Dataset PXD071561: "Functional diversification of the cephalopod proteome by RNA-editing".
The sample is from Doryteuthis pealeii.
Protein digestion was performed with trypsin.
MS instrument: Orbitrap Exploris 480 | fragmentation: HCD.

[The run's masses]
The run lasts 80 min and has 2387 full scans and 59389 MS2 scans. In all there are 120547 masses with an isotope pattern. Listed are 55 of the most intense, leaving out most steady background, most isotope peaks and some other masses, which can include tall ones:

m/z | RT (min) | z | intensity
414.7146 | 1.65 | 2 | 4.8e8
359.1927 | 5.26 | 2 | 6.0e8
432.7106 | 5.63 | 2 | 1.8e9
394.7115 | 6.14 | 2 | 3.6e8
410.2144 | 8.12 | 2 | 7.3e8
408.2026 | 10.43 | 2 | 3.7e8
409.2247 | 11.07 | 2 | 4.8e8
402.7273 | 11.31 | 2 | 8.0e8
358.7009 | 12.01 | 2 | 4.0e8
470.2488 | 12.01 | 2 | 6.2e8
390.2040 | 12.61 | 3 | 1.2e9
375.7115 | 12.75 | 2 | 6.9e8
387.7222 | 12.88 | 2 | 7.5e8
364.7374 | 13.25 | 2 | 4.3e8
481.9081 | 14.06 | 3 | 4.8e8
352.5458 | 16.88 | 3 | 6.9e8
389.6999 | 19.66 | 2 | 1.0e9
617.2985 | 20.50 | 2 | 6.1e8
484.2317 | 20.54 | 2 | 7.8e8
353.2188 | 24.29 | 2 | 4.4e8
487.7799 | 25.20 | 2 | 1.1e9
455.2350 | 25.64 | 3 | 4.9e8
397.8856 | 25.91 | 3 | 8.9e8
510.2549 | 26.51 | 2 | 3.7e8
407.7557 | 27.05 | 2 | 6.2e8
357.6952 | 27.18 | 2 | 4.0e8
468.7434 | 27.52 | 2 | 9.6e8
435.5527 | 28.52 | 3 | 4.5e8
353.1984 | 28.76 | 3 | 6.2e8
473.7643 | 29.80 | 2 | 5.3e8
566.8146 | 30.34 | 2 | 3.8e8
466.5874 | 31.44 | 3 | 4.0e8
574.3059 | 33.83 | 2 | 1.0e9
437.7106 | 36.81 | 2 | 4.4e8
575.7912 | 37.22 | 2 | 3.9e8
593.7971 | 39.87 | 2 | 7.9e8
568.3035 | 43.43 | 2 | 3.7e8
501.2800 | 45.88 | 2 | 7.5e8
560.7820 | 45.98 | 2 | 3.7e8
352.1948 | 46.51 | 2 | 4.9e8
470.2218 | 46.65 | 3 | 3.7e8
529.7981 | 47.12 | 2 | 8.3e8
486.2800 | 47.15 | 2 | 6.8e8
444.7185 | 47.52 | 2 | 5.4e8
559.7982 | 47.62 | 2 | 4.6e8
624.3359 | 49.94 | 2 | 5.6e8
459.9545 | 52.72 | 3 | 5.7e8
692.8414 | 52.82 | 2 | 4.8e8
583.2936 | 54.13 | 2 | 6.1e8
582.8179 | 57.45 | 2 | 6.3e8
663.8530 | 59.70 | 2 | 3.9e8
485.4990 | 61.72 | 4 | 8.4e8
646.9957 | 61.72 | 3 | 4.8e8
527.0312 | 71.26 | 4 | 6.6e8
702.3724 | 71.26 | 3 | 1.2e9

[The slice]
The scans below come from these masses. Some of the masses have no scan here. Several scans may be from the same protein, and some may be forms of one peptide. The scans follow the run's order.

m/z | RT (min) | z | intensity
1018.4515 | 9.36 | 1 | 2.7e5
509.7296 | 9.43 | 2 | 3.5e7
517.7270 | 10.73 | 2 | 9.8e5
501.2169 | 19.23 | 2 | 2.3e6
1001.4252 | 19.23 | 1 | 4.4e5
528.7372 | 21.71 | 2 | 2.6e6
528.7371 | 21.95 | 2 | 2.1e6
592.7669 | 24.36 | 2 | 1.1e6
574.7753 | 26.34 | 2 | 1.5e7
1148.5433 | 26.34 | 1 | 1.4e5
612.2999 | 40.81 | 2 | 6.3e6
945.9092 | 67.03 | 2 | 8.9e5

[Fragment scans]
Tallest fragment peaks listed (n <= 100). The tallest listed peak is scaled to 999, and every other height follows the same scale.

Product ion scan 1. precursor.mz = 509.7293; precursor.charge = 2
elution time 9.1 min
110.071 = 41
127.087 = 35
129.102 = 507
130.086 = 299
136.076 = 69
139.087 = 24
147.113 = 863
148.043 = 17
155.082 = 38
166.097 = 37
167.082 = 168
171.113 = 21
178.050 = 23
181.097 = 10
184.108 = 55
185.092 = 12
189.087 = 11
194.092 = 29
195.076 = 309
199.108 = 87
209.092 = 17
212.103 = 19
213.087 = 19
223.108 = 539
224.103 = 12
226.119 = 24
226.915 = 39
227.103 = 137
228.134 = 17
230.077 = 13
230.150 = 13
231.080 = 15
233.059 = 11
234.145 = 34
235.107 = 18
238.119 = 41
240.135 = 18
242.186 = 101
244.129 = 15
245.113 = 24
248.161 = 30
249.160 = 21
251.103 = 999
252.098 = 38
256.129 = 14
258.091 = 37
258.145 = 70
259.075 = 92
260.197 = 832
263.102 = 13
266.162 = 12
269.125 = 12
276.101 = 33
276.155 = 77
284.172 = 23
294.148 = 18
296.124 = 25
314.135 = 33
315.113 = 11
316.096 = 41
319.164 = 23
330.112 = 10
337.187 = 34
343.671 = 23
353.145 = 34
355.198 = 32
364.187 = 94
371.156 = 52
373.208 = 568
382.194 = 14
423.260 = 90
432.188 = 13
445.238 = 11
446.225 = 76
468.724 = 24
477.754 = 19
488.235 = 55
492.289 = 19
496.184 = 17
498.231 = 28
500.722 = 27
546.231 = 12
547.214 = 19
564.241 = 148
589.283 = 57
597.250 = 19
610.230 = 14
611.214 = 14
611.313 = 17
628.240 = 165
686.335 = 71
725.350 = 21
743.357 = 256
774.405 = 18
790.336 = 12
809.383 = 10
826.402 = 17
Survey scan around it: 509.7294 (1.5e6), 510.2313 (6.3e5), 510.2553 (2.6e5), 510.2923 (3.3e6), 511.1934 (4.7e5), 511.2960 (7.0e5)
Peptide candidates: {"QM[Oxidation]GPTDPEK": "99%"}
Source protein: Squidulin (P14533, Doryteuthis pealeii)
Peak annotations:
147.113  y1
276.155  y2
373.208  y3
488.235  y4
589.283  y5
686.335  y6
343.671  y6^2
743.357  y7
276.101  b2
129.102  y1-H2O
130.086  y1-NH3
258.145  y2-H2O
355.198  y3-H2O
725.350  y7-H2O
212.103  b2-CH4SO
258.091  b2-H2O
259.075  b2-NH3
269.125  b3-CH4SO
315.113  b3-H2O
316.096  b3-NH3
628.240  b6-H2O
500.722  precursor-H2O^2
238.119  GPT-H2O internal
256.129  GPT internal
296.124  PTD-H2O internal
314.135  PTD internal
371.156  GPTD internal

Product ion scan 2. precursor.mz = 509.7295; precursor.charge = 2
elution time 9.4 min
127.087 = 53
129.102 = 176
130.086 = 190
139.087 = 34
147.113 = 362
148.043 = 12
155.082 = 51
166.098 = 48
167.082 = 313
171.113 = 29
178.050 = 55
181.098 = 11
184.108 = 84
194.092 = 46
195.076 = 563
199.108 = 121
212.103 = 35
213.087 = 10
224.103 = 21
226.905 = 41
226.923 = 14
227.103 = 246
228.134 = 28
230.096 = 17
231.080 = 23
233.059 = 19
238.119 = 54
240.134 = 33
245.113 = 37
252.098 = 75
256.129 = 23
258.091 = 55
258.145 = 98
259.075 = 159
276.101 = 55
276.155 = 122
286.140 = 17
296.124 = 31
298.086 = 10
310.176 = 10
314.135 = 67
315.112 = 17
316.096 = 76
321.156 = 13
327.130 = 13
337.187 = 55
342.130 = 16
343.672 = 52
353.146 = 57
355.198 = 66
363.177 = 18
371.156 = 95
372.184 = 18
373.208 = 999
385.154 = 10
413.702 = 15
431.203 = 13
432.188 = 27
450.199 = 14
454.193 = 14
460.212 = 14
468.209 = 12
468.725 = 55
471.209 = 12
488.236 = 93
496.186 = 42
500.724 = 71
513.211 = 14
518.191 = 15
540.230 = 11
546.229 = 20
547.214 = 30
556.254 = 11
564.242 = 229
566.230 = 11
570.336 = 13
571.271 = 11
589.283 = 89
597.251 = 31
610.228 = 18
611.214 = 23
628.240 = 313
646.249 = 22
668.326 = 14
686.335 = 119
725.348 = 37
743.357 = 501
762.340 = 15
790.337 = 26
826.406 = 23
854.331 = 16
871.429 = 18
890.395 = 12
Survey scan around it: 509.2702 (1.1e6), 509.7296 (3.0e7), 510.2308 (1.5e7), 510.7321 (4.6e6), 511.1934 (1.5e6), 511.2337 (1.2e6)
Same precursor as scan 1 and at about the same time. Shared peaks include scan 1's y1, y2, y3, y4, y5, y6, y6^2 and y7.
Peptide candidates: {"QM[Oxidation]GPTDPEK": "99%"}
Source protein: Squidulin (P14533, Doryteuthis pealeii)
Peak annotations:
147.113  y1
276.155  y2
373.208  y3
488.236  y4
589.283  y5
686.335  y6
343.672  y6^2
743.357  y7
372.184  y7^2
890.395  y8
276.101  b2
646.249  b6
129.102  y1-H2O
130.086  y1-NH3
258.145  y2-H2O
355.198  y3-H2O
471.209  y4-NH3
571.271  y5-H2O
286.140  y5-H2O^2
668.326  y6-H2O
725.348  y7-H2O
363.177  y7-H2O^2
212.103  b2-CH4SO
258.091  b2-H2O
259.075  b2-NH3
315.112  b3-H2O
316.096  b3-NH3
513.211  b5-H2O
628.240  b6-H2O
854.331  b8-H2O
500.724  precursor-H2O^2
127.087  GP-CO internal
155.082  GP internal
171.113  PT-CO internal
181.098  PT-H2O internal
199.108  PT internal
213.087  DP internal
227.103  PE internal
238.119  GPT-H2O internal
256.129  GPT internal
296.124  PTD-H2O internal
314.135  PTD internal
342.130  DPE internal
371.156  GPTD internal
540.230  PTDPE internal

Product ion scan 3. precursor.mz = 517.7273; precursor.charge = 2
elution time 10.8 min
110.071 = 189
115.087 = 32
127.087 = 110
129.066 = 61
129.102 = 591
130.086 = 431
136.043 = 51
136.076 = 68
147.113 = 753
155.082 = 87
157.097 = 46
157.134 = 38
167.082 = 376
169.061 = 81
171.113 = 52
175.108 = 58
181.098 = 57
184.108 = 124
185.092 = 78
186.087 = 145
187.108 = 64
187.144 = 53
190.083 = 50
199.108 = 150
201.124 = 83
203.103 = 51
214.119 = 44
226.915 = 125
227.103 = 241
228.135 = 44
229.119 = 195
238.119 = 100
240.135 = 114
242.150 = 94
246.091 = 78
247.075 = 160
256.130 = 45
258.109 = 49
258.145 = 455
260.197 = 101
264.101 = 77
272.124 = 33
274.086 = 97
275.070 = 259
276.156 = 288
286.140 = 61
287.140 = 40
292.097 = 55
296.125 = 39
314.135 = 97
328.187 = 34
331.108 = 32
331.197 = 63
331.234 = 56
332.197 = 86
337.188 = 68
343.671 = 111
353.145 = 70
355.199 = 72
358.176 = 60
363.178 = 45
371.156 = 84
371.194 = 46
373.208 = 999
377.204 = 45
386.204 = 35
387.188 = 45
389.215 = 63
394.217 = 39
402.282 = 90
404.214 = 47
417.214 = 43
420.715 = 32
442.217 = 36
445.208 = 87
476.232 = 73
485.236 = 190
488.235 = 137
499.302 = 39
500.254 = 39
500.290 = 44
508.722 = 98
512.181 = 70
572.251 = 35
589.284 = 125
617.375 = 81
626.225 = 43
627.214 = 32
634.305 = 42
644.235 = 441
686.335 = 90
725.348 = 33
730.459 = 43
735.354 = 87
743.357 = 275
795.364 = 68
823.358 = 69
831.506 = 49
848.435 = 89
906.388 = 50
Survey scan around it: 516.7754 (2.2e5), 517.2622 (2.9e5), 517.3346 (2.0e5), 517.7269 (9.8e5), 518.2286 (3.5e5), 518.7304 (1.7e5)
Against scan 2, the neutral mass is about 16.00 Da heavier. Shared peaks include that scan's y1, y2, y3, y4, y5, y6, y6^2 and y7. Shifted by that mass: that scan's b2 to 292.097, y8 to 906.388.
Peptide candidates: {"QM[Dioxidation]GPTDPEK": "90%"}
Source protein: Squidulin (P14533, Doryteuthis pealeii)
Peak annotations:
147.113  y1
276.156  y2
373.208  y3
488.235  y4
589.284  y5
686.335  y6
343.671  y6^2
743.357  y7
906.388  y8
292.097  b2
129.102  y1-H2O
130.086  y1-NH3
258.145  y2-H2O
355.199  y3-H2O
572.251  y5-NH3
286.140  y5-H2O^2
725.348  y7-H2O
363.178  y7-H2O^2
274.086  b2-H2O
275.070  b2-NH3
331.108  b3-H2O
644.235  b6-H2O
264.101  a2
508.722  precursor-H2O^2
127.087  GP-CO internal
155.082  GP internal
171.113  PT-CO internal
181.098  PT-H2O internal
199.108  PT internal
227.103  PE internal
238.119  GPT-H2O internal
256.130  GPT internal
296.125  PTD-H2O internal
314.135  PTD internal
371.156  GPTD internal

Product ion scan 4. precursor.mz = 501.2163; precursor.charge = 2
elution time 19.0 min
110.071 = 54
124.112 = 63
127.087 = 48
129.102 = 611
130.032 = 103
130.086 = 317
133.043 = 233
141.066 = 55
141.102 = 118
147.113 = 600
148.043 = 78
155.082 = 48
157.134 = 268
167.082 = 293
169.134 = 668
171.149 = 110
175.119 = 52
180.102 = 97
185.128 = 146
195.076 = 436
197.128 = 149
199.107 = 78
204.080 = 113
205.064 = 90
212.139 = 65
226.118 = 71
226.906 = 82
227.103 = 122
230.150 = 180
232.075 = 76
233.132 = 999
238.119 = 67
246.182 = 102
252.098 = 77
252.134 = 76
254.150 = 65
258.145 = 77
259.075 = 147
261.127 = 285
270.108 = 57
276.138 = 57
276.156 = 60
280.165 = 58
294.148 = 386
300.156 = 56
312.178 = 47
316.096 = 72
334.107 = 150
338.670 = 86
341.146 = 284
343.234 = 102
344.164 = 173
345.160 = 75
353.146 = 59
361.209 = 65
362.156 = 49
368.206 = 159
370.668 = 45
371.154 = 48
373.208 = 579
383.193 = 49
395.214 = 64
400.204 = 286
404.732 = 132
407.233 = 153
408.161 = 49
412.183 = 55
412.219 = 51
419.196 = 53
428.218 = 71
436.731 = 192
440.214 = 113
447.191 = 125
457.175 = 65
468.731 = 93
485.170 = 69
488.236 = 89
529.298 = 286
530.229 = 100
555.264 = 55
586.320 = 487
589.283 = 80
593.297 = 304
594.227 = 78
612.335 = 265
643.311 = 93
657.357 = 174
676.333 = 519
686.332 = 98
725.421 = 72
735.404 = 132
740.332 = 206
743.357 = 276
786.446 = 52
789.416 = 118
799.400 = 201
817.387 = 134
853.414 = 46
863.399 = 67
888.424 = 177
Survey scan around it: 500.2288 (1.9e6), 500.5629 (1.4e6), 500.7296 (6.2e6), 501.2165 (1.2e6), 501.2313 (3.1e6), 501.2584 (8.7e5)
Against scan 1, the neutral mass is about 17.03 Da lighter. Shared peaks include scan 1's y1, y2, y3, y4, y5, y6 and y7. Moved by the same mass: that scan's b2 to 259.075.
Peptide candidates: {"[Gln->pyro-Glu]-QM[Oxidation]GPTDPEK": "99%"}
Source protein: Squidulin (P14533, Doryteuthis pealeii)
Peak annotations:
147.113  y1
276.156  y2
373.208  y3
488.236  y4
589.283  y5
686.332  y6
743.357  y7
259.075  b2
316.096  b3
129.102  y1-H2O
130.086  y1-NH3
258.145  y2-H2O
195.076  b2-CH4SO
252.098  b3-CH4SO
Likely also present: IAC[Carbamidomethyl]APQDVK, charge 2, m/z 501.26; its peaks: b2 185.128, y2 246.182, b3 345.160, y3 361.209, y5 586.320, y6 657.357, y7 817.387, y8 888.424

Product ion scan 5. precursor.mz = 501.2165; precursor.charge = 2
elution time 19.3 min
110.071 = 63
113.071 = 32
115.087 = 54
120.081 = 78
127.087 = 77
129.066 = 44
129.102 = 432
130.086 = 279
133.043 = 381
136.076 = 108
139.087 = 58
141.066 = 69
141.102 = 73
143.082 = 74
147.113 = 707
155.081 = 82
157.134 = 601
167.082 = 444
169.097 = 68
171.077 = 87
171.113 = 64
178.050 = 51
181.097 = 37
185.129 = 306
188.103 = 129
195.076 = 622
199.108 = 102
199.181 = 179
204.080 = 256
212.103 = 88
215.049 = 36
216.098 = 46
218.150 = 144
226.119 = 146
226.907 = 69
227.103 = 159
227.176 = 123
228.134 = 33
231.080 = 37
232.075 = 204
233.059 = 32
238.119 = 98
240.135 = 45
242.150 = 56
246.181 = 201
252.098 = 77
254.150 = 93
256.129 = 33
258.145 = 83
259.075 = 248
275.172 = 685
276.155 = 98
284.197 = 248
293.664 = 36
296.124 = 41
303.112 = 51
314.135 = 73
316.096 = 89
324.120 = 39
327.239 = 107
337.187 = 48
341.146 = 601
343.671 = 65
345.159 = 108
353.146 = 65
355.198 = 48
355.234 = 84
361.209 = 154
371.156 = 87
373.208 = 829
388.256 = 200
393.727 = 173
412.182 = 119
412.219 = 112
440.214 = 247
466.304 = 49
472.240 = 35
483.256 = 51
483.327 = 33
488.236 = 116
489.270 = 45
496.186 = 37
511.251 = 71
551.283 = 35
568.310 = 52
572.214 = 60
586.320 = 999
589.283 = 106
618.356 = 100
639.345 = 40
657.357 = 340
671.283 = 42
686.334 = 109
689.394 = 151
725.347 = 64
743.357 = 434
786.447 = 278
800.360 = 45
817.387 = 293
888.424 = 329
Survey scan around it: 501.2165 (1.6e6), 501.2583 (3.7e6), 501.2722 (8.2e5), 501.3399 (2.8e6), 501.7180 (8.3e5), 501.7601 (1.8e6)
Same precursor as scan 4 and at about the same time. Recurring here: scan 4's b3, y1, y2, y3, y4, y5, y6 and y7.
Peptide candidates: {"[Gln->pyro-Glu]-QM[Oxidation]GPTDPEK": "99%"}
Source protein: Squidulin (P14533, Doryteuthis pealeii)
Peak annotations:
147.113  y1
276.155  y2
373.208  y3
488.236  y4
589.283  y5
686.334  y6
343.671  y6^2
743.357  y7
259.075  b2
316.096  b3
129.102  y1-H2O
130.086  y1-NH3
258.145  y2-H2O
355.198  y3-H2O
725.347  y7-H2O
195.076  b2-CH4SO
252.098  b3-CH4SO
496.186  b5-H2O
231.080  a2
238.119  GPT-H2O internal
256.129  GPT internal
296.124  PTD-H2O internal
314.135  PTD internal
371.156  GPTD internal
Likely also present: IAC[Carbamidomethyl]APQDVK, charge 2, m/z 501.26; its peaks: b2 185.129, y2 246.181, b3 345.159, y3 361.209, y4 489.270, y5 586.320, y6 657.357, y7 817.387, y8 888.424

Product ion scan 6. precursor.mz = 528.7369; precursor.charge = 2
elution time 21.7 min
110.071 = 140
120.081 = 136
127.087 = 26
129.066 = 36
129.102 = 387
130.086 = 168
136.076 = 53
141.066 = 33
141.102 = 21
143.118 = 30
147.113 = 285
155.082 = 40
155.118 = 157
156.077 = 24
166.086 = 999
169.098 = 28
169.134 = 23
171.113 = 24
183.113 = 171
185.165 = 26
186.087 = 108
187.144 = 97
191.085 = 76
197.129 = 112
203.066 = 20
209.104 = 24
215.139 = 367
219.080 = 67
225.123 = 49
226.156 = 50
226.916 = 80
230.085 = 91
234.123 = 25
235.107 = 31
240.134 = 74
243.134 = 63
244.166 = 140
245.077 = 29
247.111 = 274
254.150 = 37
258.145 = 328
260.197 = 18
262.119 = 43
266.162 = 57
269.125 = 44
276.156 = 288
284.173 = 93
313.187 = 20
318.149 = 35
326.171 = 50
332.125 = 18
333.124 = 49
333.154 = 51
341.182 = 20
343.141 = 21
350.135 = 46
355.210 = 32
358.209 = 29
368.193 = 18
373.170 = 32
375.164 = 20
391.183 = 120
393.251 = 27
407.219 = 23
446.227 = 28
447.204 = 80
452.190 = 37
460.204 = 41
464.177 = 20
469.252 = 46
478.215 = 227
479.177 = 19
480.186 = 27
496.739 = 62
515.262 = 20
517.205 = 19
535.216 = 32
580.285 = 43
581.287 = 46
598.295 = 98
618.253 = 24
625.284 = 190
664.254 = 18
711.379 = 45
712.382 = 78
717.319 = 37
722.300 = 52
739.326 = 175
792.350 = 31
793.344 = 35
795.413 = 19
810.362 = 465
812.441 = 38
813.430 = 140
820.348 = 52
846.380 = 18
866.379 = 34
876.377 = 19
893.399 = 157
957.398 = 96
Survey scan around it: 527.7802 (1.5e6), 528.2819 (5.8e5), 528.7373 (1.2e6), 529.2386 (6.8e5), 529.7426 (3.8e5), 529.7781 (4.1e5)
Peptide candidates: {"VM[Oxidation]ANFSDEK": "99%"}
Source protein: Squidulin (P14533, Doryteuthis pealeii)
Peak annotations:
147.113  y1
276.156  y2
391.183  y3
478.215  y4
625.284  y5
739.326  y6
810.362  y7
957.398  y8
247.111  b2
318.149  b3
129.102  y1-H2O
130.086  y1-NH3
258.145  y2-H2O
373.170  y3-H2O
460.204  y4-H2O
722.300  y6-NH3
792.350  y7-H2O
793.344  y7-NH3
893.399  y8-CH4SO
183.113  b2-CH4SO
254.150  b3-CH4SO
368.193  b4-CH4SO
515.262  b5-CH4SO
717.319  b7-CH4SO
496.739  precursor-CH4SO^2
332.125  FSD-H2O internal
333.124  M[Oxidation]AN internal
333.154  ANF internal
350.135  FSD internal
464.177  NFSD internal
479.177  FSDE internal
120.081  imm F

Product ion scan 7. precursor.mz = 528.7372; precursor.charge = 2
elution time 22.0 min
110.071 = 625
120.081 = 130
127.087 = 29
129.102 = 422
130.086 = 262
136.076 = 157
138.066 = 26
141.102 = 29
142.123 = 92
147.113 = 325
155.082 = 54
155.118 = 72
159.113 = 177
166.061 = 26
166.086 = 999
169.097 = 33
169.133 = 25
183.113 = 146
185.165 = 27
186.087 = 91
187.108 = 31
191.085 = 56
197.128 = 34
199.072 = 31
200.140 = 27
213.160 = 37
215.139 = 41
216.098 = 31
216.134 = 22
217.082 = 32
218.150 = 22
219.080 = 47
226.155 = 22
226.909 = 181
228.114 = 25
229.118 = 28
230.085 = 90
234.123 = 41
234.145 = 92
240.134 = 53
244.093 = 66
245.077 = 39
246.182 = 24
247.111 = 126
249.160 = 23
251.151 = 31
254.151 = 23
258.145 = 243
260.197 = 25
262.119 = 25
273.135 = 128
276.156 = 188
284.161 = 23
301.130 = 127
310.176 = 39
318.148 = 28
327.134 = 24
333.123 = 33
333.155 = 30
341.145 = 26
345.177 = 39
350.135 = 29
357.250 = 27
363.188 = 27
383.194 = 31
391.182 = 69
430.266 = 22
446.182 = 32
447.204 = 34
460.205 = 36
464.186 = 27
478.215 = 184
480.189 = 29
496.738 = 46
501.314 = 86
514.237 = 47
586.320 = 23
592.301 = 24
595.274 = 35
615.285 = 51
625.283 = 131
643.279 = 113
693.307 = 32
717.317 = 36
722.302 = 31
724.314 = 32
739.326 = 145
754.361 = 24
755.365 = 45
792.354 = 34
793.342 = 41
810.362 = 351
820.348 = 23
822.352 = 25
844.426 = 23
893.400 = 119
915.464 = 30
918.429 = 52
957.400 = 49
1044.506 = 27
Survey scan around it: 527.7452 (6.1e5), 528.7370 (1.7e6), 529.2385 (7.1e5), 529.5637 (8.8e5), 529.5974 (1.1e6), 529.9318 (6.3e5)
The same precursor as scan 6 and at about the same time. The peaks in common include scan 6's y1, y2, y3, y4, y5, y6, y7 and y8.
Peptide candidates: {"VM[Oxidation]ANFSDEK": "99%"}
Source protein: Squidulin (P14533, Doryteuthis pealeii)
Peak annotations:
147.113  y1
276.156  y2
391.182  y3
478.215  y4
625.283  y5
739.326  y6
810.362  y7
957.400  y8
247.111  b2
318.148  b3
129.102  y1-H2O
130.086  y1-NH3
258.145  y2-H2O
460.205  y4-H2O
722.302  y6-NH3
792.354  y7-H2O
793.342  y7-NH3
893.400  y8-CH4SO
183.113  b2-CH4SO
254.151  b3-CH4SO
717.317  b7-CH4SO
496.738  precursor-CH4SO^2
333.123  M[Oxidation]AN internal
333.155  ANF internal
350.135  FSD internal
480.189  M[Oxidation]ANF internal
120.081  imm F

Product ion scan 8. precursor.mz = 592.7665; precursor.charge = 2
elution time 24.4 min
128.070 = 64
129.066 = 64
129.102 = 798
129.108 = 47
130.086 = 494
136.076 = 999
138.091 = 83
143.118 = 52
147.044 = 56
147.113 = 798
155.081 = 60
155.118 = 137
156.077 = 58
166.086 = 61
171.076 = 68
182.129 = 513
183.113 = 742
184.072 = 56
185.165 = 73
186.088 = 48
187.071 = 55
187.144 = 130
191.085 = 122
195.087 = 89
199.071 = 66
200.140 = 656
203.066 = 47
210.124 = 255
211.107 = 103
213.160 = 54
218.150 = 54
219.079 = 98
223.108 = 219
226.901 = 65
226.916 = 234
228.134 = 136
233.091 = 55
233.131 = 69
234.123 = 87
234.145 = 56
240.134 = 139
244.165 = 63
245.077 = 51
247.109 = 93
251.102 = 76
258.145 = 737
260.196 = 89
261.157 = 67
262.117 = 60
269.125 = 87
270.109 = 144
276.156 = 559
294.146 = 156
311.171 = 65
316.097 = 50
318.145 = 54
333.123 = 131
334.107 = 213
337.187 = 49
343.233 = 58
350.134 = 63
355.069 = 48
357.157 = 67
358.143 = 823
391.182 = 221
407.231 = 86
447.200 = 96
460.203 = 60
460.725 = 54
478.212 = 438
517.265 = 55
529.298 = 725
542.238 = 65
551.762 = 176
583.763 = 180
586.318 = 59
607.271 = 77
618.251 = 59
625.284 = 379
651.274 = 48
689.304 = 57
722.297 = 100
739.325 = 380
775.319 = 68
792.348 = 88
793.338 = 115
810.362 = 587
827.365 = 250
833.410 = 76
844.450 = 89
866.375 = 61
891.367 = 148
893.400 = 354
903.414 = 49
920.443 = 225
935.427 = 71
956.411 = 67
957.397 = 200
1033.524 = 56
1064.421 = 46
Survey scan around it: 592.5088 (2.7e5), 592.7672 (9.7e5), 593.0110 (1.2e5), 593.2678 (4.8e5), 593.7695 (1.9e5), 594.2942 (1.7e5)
Compared with scan 7, this peptide measures about 128.06 Da heavier. Recurring here: scan 7's y1, y2, y3, y4, y5, y6, y7 and y8.
Peptide candidates: {"QVM[Oxidation]ANFSDEK": "99%"}
Source protein: Squidulin (P14533, Doryteuthis pealeii)
Peak annotations:
147.113  y1
276.156  y2
391.182  y3
478.212  y4
625.284  y5
739.325  y6
810.362  y7
957.397  y8
228.134  b2
129.102  y1-H2O
130.086  y1-NH3
258.145  y2-H2O
460.203  y4-H2O
607.271  y5-H2O
722.297  y6-NH3
792.348  y7-H2O
793.338  y7-NH3
893.400  y8-CH4SO
210.124  b2-H2O
211.107  b2-NH3
311.171  b3-CH4SO
357.157  b3-H2O
358.143  b3-NH3
542.238  b5-H2O
689.304  b6-H2O
891.367  b8-H2O
200.140  a2
583.763  precursor-H2O^2
186.088  AN internal
191.085  M[Oxidation]A-CO internal
203.066  SD internal
219.079  M[Oxidation]A internal
234.123  NF-CO internal
245.077  DE internal
247.109  VM[Oxidation] internal
262.117  NF internal
318.145  VM[Oxidation]A internal
333.123  M[Oxidation]AN internal
350.134  FSD internal

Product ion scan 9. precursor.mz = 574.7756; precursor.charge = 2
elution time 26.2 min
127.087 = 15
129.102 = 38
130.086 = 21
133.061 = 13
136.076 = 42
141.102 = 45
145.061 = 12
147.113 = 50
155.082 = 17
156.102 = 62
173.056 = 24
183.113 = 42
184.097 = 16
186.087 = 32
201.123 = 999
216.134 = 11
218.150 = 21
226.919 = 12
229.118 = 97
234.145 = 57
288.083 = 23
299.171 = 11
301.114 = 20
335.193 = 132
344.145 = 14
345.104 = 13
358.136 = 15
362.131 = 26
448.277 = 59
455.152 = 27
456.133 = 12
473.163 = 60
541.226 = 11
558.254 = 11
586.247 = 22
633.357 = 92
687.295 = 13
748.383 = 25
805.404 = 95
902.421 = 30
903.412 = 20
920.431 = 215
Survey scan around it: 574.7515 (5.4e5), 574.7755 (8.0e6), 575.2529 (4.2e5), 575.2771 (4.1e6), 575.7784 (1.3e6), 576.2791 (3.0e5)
Peptide candidates: {"DIDGDGQITSK": "99%"}
Source protein: Squidulin (P14533, Doryteuthis pealeii)
Peak annotations:
147.113  y1
234.145  y2
335.193  y3
448.277  y4
633.357  y6
748.383  y7
805.404  y8
920.431  y9
229.118  b2
344.145  b3
129.102  y1-H2O
130.086  y1-NH3
216.134  y2-H2O
902.421  y9-H2O
903.412  y9-NH3
201.123  a2
145.061  DG-CO internal
173.056  DG internal
186.087  GQ internal
288.083  DGD internal
299.171  GQI internal
301.114  DGQ internal
345.104  DGDG internal
358.136  GDGQ internal

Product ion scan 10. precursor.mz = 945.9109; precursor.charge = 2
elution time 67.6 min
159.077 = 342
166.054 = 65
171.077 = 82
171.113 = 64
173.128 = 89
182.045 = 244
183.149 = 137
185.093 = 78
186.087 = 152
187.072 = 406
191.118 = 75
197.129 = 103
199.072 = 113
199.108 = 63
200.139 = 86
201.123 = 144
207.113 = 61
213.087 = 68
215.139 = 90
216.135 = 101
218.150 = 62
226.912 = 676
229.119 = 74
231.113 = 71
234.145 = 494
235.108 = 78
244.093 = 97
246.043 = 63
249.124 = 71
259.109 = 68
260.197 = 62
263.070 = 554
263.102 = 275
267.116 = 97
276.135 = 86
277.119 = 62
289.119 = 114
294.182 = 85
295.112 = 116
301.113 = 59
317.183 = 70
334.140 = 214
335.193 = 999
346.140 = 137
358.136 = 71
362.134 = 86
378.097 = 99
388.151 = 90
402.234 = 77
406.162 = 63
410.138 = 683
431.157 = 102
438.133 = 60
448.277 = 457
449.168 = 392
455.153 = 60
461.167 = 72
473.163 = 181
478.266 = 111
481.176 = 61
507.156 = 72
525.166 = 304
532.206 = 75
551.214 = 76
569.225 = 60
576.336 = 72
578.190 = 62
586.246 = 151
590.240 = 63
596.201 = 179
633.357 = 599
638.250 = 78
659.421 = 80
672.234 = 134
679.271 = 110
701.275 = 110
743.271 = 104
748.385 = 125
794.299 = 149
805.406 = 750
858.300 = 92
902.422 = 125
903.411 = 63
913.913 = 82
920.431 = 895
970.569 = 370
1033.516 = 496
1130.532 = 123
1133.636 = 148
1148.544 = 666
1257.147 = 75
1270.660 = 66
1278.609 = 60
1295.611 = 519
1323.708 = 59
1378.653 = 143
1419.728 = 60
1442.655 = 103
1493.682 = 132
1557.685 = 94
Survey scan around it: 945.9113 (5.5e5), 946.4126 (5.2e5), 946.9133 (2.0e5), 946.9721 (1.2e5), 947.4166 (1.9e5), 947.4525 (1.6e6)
Relative to scan 9, this peptide measures about 742.27 Da heavier. Recurring here: that scan's y2, y3, y4, y6, y7, y8 and y9.
Peptide candidates: {"DAFDM[Oxidation]FDIDGDGQITSK": "99%"}
Source protein: Squidulin (P14533, Doryteuthis pealeii)
Peak annotations:
234.145  y2
335.193  y3
448.277  y4
576.336  y5
633.357  y6
748.385  y7
805.406  y8
920.431  y9
1033.516  y10
1148.544  y11
1295.611  y12
1442.655  y13
1557.685  y14
187.072  b2
334.140  b3
449.168  b4
596.201  b5
743.271  b6
858.300  b7
216.135  y2-H2O
317.183  y3-H2O
902.422  y9-H2O
903.411  y9-NH3
1130.532  y11-H2O
1378.653  y13-CH4SO
1493.682  y14-CH4SO
431.157  b4-H2O
532.206  b5-CH4SO
578.190  b5-H2O
679.271  b6-CH4SO
794.299  b7-CH4SO
159.077  a2
913.913  precursor-CH4SO^2
186.087  GQ internal
197.129  IT-H2O internal
201.123  DI-CO internal
215.139  IT internal
229.119  DI internal
235.108  FD-CO internal
263.070  DM[Oxidation] internal
263.102  FD internal
267.116  M[Oxidation]F-CO internal
295.112  M[Oxidation]F internal
301.113  DGQ internal
358.136  GDGQ internal
410.138  FDM[Oxidation] internal
481.176  AFDM[Oxidation] internal
525.166  DM[Oxidation]FD internal

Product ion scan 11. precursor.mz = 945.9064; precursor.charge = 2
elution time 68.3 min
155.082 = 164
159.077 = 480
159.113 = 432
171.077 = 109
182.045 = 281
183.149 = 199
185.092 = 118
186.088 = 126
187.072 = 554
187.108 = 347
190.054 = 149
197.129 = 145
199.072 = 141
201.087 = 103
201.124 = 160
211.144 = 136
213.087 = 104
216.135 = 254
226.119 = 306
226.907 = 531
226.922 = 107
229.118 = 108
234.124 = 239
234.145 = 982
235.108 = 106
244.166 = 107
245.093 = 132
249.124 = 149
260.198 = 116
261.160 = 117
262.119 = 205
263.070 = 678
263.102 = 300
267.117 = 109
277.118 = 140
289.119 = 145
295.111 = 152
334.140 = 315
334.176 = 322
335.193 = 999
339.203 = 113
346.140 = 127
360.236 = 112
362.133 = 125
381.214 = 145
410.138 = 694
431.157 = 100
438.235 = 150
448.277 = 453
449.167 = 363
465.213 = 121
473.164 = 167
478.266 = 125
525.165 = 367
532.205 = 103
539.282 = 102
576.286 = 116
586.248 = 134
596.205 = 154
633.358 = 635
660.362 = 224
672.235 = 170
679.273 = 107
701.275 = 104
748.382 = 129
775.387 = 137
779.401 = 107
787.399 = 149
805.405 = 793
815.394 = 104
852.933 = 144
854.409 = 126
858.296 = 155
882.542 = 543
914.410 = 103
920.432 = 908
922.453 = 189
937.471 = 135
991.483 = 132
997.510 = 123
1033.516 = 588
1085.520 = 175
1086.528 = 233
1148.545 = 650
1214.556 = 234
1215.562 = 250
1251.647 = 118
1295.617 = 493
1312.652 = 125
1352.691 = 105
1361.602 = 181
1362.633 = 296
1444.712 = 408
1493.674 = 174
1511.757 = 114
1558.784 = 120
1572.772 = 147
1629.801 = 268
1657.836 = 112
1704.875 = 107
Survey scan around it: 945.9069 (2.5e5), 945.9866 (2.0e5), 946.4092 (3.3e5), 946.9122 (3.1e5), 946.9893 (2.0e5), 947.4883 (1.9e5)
Same precursor as scan 10. Shared peaks include that scan's y4, y6, y7, y8, y9, y10, y11 and y12.
Peptide candidates: {"DAFDM[Oxidation]FDIDGDGQITSK": "99%"}
Source protein: Squidulin (P14533, Doryteuthis pealeii)
Peak annotations:
234.145  y2
335.193  y3
448.277  y4
633.358  y6
748.382  y7
805.405  y8
920.432  y9
1033.516  y10
1148.545  y11
1295.617  y12
187.072  b2
334.140  b3
449.167  b4
596.205  b5
858.296  b7
216.135  y2-H2O
787.399  y8-H2O
1493.674  y14-CH4SO
431.157  b4-H2O
532.205  b5-CH4SO
679.273  b6-CH4SO
159.077  a2
410.138  FDM[Oxidation] internal
525.165  DM[Oxidation]FD internal

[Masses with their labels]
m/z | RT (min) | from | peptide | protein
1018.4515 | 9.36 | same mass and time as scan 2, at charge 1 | QM[Oxidation]GPTDPEK | Squidulin (P14533)
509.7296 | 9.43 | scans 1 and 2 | QM[Oxidation]GPTDPEK | Squidulin (P14533)
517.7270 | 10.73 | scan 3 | QM[Dioxidation]GPTDPEK | Squidulin (P14533)
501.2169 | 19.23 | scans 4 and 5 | [Gln->pyro-Glu]-QM[Oxidation]GPTDPEK | Squidulin (P14533)
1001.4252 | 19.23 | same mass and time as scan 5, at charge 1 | [Gln->pyro-Glu]-QM[Oxidation]GPTDPEK | Squidulin (P14533)
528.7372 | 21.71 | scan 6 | VM[Oxidation]ANFSDEK | Squidulin (P14533)
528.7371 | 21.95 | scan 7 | VM[Oxidation]ANFSDEK | Squidulin (P14533)
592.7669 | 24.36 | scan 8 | QVM[Oxidation]ANFSDEK | Squidulin (P14533)
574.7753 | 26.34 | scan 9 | DIDGDGQITSK | Squidulin (P14533)
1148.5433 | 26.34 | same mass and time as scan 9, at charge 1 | DIDGDGQITSK | Squidulin (P14533)
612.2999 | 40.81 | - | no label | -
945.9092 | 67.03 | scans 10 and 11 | DAFDM[Oxidation]FDIDGDGQITSK | Squidulin (P14533)

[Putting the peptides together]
- Scans 1, 2, 3, 4, 5, 6, 7, 8, 9, 10 and 11: 5 peptides of Squidulin (P14533, Doryteuthis pealeii). These scans cover residues 14-30, 75-83 and 107-116 of its 149 residues.